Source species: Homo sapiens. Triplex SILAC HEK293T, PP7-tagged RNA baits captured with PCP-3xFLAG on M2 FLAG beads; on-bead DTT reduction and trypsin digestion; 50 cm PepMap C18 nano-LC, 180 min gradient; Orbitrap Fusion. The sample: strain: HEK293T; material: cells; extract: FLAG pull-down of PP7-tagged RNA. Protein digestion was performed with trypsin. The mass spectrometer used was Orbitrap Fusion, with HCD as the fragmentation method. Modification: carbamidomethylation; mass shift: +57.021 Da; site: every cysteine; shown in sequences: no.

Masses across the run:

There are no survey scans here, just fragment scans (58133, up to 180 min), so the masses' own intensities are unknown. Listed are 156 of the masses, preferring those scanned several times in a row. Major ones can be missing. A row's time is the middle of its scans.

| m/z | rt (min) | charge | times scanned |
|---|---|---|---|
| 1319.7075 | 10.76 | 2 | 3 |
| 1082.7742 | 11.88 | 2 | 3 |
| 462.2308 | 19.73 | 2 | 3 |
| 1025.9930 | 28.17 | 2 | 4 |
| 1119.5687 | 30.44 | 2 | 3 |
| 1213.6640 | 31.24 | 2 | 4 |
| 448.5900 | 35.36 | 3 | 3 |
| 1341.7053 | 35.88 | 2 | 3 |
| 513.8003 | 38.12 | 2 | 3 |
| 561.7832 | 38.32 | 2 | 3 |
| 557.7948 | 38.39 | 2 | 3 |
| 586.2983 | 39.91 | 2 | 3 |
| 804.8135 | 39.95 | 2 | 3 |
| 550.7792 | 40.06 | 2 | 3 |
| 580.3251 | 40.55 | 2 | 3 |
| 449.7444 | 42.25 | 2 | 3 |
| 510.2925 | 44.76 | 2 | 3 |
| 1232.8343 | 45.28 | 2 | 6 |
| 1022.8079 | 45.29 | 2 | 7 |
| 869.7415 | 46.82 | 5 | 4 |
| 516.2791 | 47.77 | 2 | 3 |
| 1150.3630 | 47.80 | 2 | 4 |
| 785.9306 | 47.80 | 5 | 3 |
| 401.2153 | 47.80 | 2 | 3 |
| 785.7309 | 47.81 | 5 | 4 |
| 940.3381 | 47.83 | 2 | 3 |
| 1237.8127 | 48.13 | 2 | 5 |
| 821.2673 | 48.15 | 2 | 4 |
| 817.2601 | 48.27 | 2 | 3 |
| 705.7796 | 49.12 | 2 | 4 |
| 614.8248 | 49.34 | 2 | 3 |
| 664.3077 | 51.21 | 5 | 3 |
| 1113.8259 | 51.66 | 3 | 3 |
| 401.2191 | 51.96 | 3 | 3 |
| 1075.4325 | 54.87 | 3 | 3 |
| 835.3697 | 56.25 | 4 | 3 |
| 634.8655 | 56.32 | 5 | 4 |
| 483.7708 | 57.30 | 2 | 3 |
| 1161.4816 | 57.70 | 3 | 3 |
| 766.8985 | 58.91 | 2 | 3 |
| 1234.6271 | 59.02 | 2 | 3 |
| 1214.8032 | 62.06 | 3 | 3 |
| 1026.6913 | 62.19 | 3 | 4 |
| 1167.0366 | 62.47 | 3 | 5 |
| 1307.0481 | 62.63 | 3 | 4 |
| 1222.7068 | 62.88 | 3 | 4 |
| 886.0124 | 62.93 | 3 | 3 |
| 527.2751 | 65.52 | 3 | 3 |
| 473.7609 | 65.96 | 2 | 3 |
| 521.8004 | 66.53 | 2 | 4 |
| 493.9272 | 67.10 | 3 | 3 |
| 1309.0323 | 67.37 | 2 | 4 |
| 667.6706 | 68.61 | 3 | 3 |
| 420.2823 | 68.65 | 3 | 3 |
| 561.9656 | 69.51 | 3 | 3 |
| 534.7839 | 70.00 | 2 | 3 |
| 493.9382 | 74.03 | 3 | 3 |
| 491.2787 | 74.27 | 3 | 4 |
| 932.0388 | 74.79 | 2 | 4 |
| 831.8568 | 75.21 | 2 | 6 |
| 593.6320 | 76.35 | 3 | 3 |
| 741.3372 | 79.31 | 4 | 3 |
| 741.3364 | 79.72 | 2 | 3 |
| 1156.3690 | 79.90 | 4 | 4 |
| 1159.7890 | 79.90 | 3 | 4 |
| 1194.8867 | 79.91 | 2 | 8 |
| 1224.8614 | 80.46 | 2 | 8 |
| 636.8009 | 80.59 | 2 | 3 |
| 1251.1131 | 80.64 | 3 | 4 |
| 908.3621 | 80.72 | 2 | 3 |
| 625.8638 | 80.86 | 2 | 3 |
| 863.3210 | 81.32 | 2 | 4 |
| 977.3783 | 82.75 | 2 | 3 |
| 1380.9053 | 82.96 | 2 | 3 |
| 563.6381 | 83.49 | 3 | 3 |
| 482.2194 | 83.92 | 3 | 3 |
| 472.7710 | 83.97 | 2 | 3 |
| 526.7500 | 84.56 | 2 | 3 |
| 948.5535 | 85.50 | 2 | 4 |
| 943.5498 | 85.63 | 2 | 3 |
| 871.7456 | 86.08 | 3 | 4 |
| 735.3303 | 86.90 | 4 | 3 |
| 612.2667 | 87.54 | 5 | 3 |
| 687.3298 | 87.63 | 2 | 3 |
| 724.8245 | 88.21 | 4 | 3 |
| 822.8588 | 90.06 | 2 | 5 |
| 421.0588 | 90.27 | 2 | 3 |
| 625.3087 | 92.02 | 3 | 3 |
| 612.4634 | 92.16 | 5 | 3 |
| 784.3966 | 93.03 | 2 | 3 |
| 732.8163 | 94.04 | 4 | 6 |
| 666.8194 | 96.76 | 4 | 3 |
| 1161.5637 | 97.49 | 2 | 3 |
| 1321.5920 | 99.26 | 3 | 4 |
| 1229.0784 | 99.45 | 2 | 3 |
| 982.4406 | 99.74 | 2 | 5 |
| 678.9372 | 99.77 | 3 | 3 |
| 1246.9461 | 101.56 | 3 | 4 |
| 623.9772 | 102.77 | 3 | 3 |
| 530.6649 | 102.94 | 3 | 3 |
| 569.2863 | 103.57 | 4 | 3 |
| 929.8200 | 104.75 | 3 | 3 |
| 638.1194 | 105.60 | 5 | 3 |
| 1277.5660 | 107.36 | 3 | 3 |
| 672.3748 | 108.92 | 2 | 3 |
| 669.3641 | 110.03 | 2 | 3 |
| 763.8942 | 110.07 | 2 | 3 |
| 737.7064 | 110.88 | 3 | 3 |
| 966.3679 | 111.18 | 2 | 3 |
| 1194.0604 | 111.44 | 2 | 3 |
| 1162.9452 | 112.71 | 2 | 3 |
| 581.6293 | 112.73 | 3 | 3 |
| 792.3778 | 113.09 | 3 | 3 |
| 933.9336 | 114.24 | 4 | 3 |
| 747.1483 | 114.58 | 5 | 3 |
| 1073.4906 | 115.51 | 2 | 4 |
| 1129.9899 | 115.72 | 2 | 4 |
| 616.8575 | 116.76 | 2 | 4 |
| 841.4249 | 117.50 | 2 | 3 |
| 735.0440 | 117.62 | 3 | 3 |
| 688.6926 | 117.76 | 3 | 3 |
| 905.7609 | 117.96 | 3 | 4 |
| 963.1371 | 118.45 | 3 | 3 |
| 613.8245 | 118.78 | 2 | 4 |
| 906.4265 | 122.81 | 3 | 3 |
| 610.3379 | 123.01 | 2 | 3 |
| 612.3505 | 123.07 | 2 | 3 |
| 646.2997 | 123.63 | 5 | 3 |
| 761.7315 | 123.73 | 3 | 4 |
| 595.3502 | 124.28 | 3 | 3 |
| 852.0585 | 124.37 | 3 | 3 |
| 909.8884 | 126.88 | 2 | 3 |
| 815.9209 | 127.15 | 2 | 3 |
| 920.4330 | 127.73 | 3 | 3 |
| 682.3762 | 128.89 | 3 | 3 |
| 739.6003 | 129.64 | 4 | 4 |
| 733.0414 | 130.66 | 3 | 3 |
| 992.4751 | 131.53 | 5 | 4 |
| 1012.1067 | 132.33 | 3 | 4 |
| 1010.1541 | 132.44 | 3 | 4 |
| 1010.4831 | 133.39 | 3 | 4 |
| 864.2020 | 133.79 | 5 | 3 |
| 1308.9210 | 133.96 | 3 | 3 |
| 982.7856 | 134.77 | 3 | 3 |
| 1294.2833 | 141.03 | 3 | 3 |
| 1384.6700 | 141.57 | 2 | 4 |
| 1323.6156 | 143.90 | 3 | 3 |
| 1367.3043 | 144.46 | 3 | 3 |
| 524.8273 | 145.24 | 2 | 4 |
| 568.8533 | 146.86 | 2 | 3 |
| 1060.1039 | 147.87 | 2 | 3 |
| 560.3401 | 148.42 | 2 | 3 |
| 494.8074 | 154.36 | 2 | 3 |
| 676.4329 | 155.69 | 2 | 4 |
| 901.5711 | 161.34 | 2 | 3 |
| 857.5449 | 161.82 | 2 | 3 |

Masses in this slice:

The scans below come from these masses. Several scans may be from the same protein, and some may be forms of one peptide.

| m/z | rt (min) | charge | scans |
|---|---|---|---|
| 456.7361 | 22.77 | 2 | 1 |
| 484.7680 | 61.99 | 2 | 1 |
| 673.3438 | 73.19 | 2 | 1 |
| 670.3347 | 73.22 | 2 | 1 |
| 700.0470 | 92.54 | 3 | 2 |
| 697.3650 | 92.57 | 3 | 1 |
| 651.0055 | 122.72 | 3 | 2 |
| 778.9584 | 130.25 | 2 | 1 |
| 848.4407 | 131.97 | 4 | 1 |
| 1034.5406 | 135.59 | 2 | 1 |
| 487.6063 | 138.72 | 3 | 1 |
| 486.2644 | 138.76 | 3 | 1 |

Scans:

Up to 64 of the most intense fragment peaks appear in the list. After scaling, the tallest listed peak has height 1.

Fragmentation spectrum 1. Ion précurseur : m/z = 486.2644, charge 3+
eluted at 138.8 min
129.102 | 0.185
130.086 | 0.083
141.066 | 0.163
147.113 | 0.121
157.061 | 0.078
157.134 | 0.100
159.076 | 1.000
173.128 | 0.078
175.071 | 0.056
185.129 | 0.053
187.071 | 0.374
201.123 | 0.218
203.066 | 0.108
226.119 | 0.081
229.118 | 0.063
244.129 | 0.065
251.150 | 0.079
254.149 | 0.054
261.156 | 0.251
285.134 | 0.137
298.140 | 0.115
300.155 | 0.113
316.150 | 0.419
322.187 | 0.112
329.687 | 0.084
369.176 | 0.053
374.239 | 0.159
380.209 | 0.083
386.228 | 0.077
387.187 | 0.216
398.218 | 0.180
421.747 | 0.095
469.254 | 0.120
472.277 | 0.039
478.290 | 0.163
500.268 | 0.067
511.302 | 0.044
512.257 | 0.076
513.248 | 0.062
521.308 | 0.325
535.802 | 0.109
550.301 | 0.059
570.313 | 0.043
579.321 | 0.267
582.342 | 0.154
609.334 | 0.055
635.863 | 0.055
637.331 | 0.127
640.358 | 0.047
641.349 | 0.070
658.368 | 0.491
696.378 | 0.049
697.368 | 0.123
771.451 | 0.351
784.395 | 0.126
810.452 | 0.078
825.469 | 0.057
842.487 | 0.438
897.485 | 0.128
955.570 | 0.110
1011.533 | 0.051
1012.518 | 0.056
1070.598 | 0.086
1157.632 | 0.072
Peak identities: 129.102 = y1-H2O; 130.086 = y1-NH3; 147.113 = y1; 157.134 = int(AL-CO); 159.076 = a2; 173.128 = int(LS-CO); 175.071 = int(SD-CO); 185.129 = int(AL); 187.071 = b2; 201.123 = int(LS); 203.066 = int(SD); 229.118 = int(DL); 244.129 = y2-NH3; 251.150 = int(LH); 261.156 = y2; 285.134 = int(HF); 298.140 = int(LSD-H2O); 300.155 = b3; 316.150 = int(LSD); 322.187 = int(ALH); 329.687 = y5²⁺; 369.176 = b4-H2O; 374.239 = y3; 386.228 = y6²⁺; 387.187 = b4; 398.218 = int(LHF); 421.747 = y7²⁺; 469.254 = int(ALHF); 478.290 = y8²⁺; 511.302 = int(LHFL); 521.308 = y4; 535.802 = y9²⁺; 570.313 = y10-H2O²⁺; 579.321 = y10²⁺; 635.863 = y11²⁺; 658.368 = y5; 771.451 = y6; 825.469 = y7-NH3; 842.487 = y7; 955.570 = y8; 1070.598 = y9; 1157.632 = y10
Assignment: DALSDLALHFLNK
How sure: 99%
Also possible: n/a

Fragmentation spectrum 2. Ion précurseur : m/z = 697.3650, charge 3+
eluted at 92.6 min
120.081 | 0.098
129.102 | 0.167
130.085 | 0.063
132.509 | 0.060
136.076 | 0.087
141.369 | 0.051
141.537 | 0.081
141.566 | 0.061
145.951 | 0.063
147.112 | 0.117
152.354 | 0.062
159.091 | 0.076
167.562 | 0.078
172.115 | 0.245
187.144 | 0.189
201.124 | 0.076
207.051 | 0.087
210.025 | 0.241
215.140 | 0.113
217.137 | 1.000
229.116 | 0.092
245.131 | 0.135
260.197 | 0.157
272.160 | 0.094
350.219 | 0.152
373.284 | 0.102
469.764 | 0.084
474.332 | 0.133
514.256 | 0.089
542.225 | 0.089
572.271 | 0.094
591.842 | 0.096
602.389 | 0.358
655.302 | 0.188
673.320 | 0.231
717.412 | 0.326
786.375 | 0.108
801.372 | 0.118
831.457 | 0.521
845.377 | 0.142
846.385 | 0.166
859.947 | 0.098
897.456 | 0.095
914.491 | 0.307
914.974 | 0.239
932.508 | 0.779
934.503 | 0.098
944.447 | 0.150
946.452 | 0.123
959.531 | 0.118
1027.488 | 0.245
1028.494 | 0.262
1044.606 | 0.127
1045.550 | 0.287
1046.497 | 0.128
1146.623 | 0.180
Peak identities: 129.102 = y1-H2O; 130.085 = y1-NH3; 147.112 = y1; 187.144 = y3²⁺; 201.124 = int(VT); 215.140 = int(TI); 217.137 = a2; 245.131 = b2; 260.197 = y2; 373.284 = y3; 474.332 = y4; 514.256 = b10-H2O²⁺; 602.389 = y6; 673.320 = b6; 717.412 = y7; 831.457 = y8; 845.377 = b8; 914.491 = y9-H2O; 914.974 = y18-NH3²⁺; 932.508 = y9; 944.447 = b9; 1027.488 = b10-H2O; 1028.494 = b10-H2O 13C; 1146.623 = y11
Assignment: MIQDGKGDVTITNDGATILK
How sure: 99%
Also possible: n/a

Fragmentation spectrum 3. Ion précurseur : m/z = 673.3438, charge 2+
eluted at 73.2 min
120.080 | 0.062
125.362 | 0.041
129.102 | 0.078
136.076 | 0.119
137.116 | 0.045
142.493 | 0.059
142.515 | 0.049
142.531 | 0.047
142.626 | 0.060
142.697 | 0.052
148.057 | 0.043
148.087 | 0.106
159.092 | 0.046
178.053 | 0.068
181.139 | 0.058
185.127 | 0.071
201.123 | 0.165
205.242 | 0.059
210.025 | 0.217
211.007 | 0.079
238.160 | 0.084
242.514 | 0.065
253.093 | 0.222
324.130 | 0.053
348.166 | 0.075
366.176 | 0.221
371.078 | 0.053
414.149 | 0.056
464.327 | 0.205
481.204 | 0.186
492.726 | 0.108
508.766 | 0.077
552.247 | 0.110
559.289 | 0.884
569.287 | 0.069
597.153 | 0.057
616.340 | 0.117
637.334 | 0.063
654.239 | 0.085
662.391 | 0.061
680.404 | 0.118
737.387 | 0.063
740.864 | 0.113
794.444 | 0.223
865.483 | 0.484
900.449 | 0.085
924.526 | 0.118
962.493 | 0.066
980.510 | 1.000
Peak identities: 181.139 = y1; 201.123 = a2; 238.160 = y2; 253.093 = int(HD); 324.130 = int(HDA); 348.166 = b3-H2O; 366.176 = b3; 464.327 = y4; 481.204 = b4; 552.247 = b5; 559.289 = y10²⁺; 662.391 = y6-H2O; 680.404 = y6; 794.444 = y7; 865.483 = y8; 962.493 = y9-H2O; 980.510 = y9
Assignment: DLHDANTDLIGR(+6)
How sure: 99%
Also possible: n/a

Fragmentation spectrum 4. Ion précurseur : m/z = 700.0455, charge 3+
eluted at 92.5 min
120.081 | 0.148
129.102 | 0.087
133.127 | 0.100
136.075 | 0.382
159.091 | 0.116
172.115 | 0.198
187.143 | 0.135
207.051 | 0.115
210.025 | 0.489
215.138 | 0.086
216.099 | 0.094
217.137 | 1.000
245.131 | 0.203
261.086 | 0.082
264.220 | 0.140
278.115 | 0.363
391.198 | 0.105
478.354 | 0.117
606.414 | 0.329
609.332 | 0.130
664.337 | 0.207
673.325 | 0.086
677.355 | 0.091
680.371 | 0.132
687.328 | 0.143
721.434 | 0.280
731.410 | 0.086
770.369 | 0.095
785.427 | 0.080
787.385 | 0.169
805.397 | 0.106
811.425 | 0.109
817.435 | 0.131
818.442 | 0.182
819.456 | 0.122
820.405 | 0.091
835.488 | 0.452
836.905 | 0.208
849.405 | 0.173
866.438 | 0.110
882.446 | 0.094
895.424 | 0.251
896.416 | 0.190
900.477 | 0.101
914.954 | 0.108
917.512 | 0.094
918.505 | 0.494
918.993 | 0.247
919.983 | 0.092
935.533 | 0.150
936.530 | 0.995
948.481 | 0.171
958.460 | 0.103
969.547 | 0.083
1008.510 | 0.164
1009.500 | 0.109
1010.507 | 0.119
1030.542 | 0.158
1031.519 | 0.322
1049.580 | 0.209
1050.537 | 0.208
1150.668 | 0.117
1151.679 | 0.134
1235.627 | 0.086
Peak identities: 133.127 = y1-H2O; 187.143 = int(TI-CO); 215.138 = int(TI); 216.099 = int(TN); 217.137 = a2; 245.131 = b2; 264.220 = y2; 478.354 = y4; 606.414 = y6; 677.355 = b6; 721.434 = y7; 818.442 = y8-NH3; 835.488 = y8; 849.405 = b8; 918.505 = y9-H2O; 918.993 = y18-NH3²⁺; 936.530 = y9; 948.481 = b9; 1031.519 = b10-H2O; 1150.668 = y11; 1151.679 = y11 13C
Assignment: MIQDGK(+4)GDVTITNDGATILK(+4)
How sure: 99%
Also possible: n/a

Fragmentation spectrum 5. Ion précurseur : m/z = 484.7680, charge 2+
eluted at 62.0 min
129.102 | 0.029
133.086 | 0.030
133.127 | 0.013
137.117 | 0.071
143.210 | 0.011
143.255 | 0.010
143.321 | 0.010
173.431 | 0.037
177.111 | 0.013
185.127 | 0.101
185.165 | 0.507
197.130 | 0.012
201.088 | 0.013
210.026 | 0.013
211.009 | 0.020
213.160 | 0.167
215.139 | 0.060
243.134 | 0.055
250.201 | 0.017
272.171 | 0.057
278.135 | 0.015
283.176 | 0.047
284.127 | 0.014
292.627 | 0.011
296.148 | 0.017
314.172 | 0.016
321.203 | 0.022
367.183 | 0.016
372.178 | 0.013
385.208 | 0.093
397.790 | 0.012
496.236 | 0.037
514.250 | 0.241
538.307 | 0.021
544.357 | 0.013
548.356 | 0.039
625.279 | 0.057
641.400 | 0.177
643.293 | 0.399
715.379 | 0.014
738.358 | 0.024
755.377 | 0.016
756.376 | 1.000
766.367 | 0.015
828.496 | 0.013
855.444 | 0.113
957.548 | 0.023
Peak identities: 185.127 = y1; 185.165 = a2; 201.088 = int(EA); 213.160 = b2; 215.139 = int(IE-CO); 243.134 = int(IE); 314.172 = y2; 372.178 = int(IEE); 385.208 = y3; 496.236 = y4-H2O; 514.250 = y4; 625.279 = y5-H2O; 643.293 = y5; 756.376 = y6; 855.444 = y7
Assignment: LVIEEAER(+10)
How sure: 99%
Also possible: n/a

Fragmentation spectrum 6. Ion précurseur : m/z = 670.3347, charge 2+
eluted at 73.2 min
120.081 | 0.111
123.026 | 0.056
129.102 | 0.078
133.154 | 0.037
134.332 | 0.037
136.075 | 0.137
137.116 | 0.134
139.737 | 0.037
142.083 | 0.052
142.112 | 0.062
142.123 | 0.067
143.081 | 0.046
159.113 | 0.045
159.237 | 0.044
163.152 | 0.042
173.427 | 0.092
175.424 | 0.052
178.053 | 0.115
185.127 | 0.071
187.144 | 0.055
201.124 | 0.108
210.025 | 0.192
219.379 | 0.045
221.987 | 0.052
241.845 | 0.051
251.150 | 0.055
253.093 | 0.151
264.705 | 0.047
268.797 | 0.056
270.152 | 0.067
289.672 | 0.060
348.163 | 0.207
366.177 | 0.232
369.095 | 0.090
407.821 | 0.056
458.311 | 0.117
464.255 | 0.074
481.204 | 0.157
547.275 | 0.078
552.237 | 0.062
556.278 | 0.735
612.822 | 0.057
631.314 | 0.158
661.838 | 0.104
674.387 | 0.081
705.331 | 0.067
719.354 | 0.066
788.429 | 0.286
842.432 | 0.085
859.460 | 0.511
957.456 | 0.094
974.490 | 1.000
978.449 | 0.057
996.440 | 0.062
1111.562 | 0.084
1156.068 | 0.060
Compared with scan 3, the neutral mass is about 6.02 Da lighter. Recurring here: that scan's b3, b4 and b5. Shifted by that mass: scan 3's y4 to 458.311, y6 to 674.387, y7 to 788.429, y8 to 859.460, y9 to 974.490.
Peak identities: 201.124 = a2; 251.150 = int(LH); 253.093 = int(HD); 348.163 = b3-H2O; 366.177 = b3; 458.311 = y4; 481.204 = b4; 547.275 = y10-H2O²⁺; 552.237 = b5; 556.278 = y10²⁺; 612.822 = y11²⁺; 674.387 = y6; 788.429 = y7; 842.432 = y8-NH3; 859.460 = y8; 957.456 = y9-NH3; 974.490 = y9; 1111.562 = y10
Assignment: DLHDANTDLIGR
How sure: 99%
Also possible: n/a

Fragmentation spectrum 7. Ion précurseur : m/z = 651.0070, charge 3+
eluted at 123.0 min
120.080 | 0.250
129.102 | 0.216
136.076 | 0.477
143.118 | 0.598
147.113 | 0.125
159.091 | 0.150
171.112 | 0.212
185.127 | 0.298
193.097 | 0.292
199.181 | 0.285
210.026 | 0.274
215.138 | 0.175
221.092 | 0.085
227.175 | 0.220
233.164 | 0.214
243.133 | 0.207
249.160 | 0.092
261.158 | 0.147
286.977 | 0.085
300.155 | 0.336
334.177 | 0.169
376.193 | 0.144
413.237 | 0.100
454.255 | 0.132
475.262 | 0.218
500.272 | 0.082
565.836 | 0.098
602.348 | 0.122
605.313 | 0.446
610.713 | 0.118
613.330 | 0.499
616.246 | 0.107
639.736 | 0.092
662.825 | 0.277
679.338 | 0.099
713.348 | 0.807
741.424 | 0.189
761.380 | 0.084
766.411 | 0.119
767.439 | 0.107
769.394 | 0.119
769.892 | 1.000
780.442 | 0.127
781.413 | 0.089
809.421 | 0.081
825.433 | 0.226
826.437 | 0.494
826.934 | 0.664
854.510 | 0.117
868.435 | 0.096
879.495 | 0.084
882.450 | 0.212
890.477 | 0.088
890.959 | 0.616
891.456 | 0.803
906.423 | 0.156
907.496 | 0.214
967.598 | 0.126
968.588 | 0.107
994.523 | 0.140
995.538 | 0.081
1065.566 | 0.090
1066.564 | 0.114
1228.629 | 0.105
Peak identities: 143.118 = a2; 171.112 = b2; 185.127 = y1; 300.155 = b3; 413.237 = b4; 500.272 = y4; 605.313 = y10²⁺; 662.825 = y11²⁺; 713.348 = y12²⁺; 761.380 = y13-NH3²⁺; 769.892 = y13²⁺; 825.433 = y7; 826.437 = b15²⁺; 826.934 = b15²⁺ 13C; 882.450 = y15-NH3²⁺; 890.959 = y15²⁺; 891.456 = y15²⁺ 13C
Assignment: GIEILTDMSR(+10)PVELSDR(+10)
How sure: 99%
Also possible: n/a

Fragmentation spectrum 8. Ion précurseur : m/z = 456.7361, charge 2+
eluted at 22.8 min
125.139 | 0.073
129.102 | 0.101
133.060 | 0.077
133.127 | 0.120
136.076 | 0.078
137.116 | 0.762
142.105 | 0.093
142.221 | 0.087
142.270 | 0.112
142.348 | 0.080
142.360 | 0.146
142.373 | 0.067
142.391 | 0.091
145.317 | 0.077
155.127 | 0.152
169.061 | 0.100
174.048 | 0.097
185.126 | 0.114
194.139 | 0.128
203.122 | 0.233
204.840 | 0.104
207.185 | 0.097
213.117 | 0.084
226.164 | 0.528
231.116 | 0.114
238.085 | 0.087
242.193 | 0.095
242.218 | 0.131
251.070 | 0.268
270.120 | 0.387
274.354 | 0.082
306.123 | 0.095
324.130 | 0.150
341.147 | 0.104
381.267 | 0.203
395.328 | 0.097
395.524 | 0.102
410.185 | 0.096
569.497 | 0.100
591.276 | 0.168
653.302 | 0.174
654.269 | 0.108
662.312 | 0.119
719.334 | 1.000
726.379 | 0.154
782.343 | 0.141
Peak identities: 136.076 = imm Y; 185.126 = y1; 194.139 = b2; 591.276 = y4; 662.312 = y5; 719.334 = y6
Assignment: GK(+8)GAYQDR(+10)
How sure: 99%
Also possible: n/a

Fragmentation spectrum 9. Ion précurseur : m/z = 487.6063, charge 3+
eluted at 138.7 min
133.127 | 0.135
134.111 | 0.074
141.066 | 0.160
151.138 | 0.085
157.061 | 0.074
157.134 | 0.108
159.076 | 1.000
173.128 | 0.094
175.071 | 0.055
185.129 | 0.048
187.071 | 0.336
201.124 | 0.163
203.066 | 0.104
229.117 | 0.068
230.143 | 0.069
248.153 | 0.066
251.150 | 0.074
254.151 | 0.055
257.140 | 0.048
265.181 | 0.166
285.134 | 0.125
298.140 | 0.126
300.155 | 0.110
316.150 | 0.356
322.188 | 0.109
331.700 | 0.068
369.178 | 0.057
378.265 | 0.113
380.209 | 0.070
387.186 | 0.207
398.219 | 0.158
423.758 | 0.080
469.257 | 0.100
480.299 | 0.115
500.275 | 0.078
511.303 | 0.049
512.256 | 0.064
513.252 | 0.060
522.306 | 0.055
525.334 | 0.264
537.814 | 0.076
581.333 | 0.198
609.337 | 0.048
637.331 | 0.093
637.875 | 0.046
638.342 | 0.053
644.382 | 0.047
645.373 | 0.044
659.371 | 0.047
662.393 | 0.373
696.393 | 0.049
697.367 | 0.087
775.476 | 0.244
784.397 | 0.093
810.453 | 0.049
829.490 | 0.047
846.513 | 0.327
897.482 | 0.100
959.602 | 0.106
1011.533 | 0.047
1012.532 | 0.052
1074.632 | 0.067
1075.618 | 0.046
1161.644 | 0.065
Against scan 1, this peptide measures about 4.03 Da heavier. Recurring here: scan 1's b2, b3 and b4. Shifted by that mass: scan 1's y1 to 151.138, y2 to 265.181, y3 to 378.265, y4 to 525.334, y5 to 662.393.
Peak identities: 133.127 = y1-H2O; 134.111 = y1-NH3; 151.138 = y1; 157.134 = int(AL-CO); 159.076 = a2; 173.128 = int(LS-CO); 175.071 = int(SD-CO); 185.129 = int(AL); 187.071 = b2; 201.124 = int(LS); 203.066 = int(SD); 229.117 = int(DL); 248.153 = y2-NH3; 251.150 = int(LH); 257.140 = int(HF-CO); 265.181 = y2; 285.134 = int(HF); 298.140 = int(LSD-H2O); 300.155 = b3; 316.150 = int(LSD); 322.188 = int(ALH); 331.700 = y5²⁺; 369.178 = b4-H2O; 378.265 = y3; 387.186 = b4; 398.219 = int(LHF); 423.758 = y7²⁺; 469.257 = int(ALHF); 480.299 = y8²⁺; 511.303 = int(LHFL); 525.334 = y4; 537.814 = y9²⁺; 581.333 = y10²⁺; 637.875 = y11²⁺; 662.393 = y5; 775.476 = y6; 829.490 = y7-NH3; 846.513 = y7; 959.602 = y8; 1074.632 = y9
Assignment: DALSDLALHFLNK(+4)
How sure: 99%
Also possible: n/a

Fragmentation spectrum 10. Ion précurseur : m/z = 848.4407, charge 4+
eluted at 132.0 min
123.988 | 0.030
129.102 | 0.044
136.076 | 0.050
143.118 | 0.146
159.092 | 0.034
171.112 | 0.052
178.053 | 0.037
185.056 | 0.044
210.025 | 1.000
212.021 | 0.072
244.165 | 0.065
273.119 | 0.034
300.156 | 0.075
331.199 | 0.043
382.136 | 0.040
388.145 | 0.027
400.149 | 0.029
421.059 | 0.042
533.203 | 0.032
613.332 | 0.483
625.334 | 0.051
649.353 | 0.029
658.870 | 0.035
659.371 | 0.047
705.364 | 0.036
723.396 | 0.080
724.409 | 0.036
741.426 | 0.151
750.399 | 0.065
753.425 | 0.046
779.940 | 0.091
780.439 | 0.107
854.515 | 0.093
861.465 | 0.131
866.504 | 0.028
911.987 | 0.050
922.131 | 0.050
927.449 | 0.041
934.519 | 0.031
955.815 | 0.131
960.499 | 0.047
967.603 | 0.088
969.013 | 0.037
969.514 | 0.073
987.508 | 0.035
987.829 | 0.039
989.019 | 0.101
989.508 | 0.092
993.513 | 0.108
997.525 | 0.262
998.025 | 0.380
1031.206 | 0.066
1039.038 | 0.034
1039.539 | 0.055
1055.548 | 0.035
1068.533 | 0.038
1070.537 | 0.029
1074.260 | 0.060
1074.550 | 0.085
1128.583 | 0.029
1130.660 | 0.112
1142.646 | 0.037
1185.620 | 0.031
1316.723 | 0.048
Peak identities: 129.102 = y1-H2O; 143.118 = a2; 171.112 = b2; 300.156 = b3; 649.353 = y6; 750.399 = y7; 922.131 = y25³⁺; 955.815 = y26³⁺; 993.513 = y27³⁺; 1031.206 = y28³⁺; 1128.583 = b20²⁺
Assignment: GIEILTDMSRPVELSDRETLLNSATTSLNSK
How sure: 90%
Also possible: n/a

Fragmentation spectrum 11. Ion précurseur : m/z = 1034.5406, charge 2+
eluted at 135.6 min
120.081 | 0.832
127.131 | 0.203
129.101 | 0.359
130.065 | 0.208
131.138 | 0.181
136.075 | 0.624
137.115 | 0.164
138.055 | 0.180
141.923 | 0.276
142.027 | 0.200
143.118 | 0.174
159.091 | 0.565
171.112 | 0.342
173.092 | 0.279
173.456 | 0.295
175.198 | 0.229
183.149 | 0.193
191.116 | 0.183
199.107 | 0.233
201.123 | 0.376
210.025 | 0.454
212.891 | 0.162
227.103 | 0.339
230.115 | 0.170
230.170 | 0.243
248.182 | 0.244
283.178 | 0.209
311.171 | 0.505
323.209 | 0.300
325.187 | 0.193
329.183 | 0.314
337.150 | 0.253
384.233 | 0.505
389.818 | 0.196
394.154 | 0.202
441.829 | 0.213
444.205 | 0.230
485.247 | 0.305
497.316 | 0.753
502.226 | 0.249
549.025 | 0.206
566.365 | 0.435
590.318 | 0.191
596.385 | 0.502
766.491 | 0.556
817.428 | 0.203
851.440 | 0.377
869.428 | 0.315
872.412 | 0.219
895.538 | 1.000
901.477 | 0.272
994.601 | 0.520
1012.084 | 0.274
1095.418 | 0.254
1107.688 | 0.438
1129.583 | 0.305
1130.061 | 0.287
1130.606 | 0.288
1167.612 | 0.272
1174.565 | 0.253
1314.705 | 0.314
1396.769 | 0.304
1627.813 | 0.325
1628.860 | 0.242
Peak identities: 137.115 = y1-H2O; 143.118 = a2; 171.112 = b2; 311.171 = b4-H2O; 329.183 = b4; 384.233 = y3; 497.316 = y4; 596.385 = y5; 766.491 = y7; 895.538 = y8; 994.601 = y9; 1107.688 = y10; 1396.769 = y12
Assignment: LGGTIDDCELVEGLVLTQK(+8)
How sure: 99%
Also possible: n/a

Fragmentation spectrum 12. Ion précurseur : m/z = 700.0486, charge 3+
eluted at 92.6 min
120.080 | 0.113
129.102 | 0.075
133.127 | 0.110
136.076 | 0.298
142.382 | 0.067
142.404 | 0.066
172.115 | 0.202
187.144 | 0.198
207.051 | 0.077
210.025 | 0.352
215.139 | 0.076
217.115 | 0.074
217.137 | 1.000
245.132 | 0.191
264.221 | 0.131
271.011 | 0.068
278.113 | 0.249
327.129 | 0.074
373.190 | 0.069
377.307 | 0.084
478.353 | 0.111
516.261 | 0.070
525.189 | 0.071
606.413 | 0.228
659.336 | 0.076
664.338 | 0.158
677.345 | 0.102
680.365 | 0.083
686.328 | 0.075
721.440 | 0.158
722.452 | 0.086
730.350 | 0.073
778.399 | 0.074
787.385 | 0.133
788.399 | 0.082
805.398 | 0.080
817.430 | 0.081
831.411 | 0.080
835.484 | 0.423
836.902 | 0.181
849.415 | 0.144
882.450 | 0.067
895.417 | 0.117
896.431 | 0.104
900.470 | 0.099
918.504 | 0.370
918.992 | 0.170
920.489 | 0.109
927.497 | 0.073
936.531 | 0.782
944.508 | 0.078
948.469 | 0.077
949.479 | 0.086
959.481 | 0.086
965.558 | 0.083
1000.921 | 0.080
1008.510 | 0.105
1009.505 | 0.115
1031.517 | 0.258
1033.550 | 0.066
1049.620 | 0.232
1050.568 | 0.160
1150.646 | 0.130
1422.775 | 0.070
The same precursor as scan 4 and at about the same time. The peaks in common include scan 4's b9, y2, y4, y6, y7, y8, y9 and y11.
Peak identities: 133.127 = y1-H2O; 187.144 = int(TI-CO); 215.139 = int(TI); 217.137 = a2; 245.132 = b2; 264.221 = y2; 373.190 = b3; 377.307 = y3; 478.353 = y4; 516.261 = b10-H2O²⁺; 606.413 = y6; 721.440 = y7; 835.484 = y8; 849.415 = b8; 918.992 = y18-NH3²⁺; 927.497 = y18²⁺; 936.531 = y9; 948.469 = b9; 949.479 = b9 13C; 1031.517 = b10-H2O; 1049.620 = y10; 1150.646 = y11
Assignment: MIQDGK(+4)GDVTITNDGATILK(+4)
How sure: 99%
Also possible: n/a

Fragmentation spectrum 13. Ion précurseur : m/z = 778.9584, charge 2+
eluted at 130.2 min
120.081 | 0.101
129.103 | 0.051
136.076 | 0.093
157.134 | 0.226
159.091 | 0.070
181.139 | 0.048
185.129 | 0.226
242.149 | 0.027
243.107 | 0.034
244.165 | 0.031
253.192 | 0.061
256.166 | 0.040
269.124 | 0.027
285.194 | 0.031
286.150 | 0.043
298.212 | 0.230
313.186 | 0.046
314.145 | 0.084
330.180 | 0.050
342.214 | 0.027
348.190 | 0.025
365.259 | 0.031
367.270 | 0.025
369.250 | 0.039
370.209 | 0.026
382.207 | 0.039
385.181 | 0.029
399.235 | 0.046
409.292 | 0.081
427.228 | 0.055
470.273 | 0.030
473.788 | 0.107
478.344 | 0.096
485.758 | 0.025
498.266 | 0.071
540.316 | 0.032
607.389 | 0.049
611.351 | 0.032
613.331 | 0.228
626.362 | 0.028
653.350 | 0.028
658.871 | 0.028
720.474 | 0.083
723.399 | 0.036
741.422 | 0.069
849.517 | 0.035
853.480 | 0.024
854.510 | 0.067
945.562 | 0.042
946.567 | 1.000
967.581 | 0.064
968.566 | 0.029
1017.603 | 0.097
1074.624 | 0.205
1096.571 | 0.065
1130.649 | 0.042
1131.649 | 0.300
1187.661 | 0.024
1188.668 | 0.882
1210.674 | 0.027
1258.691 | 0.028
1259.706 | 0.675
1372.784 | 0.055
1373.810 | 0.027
Peak identities: 157.134 = a2; 181.139 = y1; 185.129 = b2; 242.149 = int(IAG); 243.107 = int(AGGG); 298.212 = b3; 365.259 = y3; 369.250 = b4; 473.788 = y8²⁺; 478.344 = y4; 540.316 = b7; 607.389 = y5; 611.351 = b8; 653.350 = int(PEIELA); 720.474 = y6; 849.517 = y7; 946.567 = y8; 1017.603 = y9; 1074.624 = y10; 1131.649 = y11; 1188.668 = y12; 1259.706 = y13; 1372.784 = y14
Assignment: ALIAGGGAPEIELALR(+6)
How sure: 99%
Also possible: n/a

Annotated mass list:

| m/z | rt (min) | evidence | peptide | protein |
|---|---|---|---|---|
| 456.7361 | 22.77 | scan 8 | GK(+8)GAYQDR(+10) | CCT4 |
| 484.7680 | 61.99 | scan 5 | LVIEEAER(+10) | CCT4 |
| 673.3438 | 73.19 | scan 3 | DLHDANTDLIGR(+6) | SLC16A1 |
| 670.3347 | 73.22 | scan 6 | DLHDANTDLIGR | SLC16A1 |
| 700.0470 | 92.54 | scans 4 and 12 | MIQDGK(+4)GDVTITNDGATILK(+4) | CCT4 |
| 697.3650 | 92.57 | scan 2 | MIQDGKGDVTITNDGATILK | CCT4 |
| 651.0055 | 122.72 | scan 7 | GIEILTDMSR(+10)PVELSDR(+10) | CCT4 |
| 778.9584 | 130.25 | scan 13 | ALIAGGGAPEIELALR(+6) | CCT4 |
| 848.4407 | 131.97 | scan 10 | GIEILTDMSRPVELSDRETLLNSATTSLNSK | CCT4 |
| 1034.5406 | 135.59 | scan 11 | LGGTIDDCELVEGLVLTQK(+8) | CCT4 |
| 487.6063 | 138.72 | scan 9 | DALSDLALHFLNK(+4) | CCT4 |
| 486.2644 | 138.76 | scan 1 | DALSDLALHFLNK | CCT4 |

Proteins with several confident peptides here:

- Scans 1, 2, 4, 5, 7, 8, 9, 10, 11, 12 and 13: 8 peptides of T-complex protein 1 subunit delta (CCT4, P50991). These scans cover residues 20-27, 60-79, 144-174, 214-232, 307-319, 396-403 and 420-435 of its 539 residues.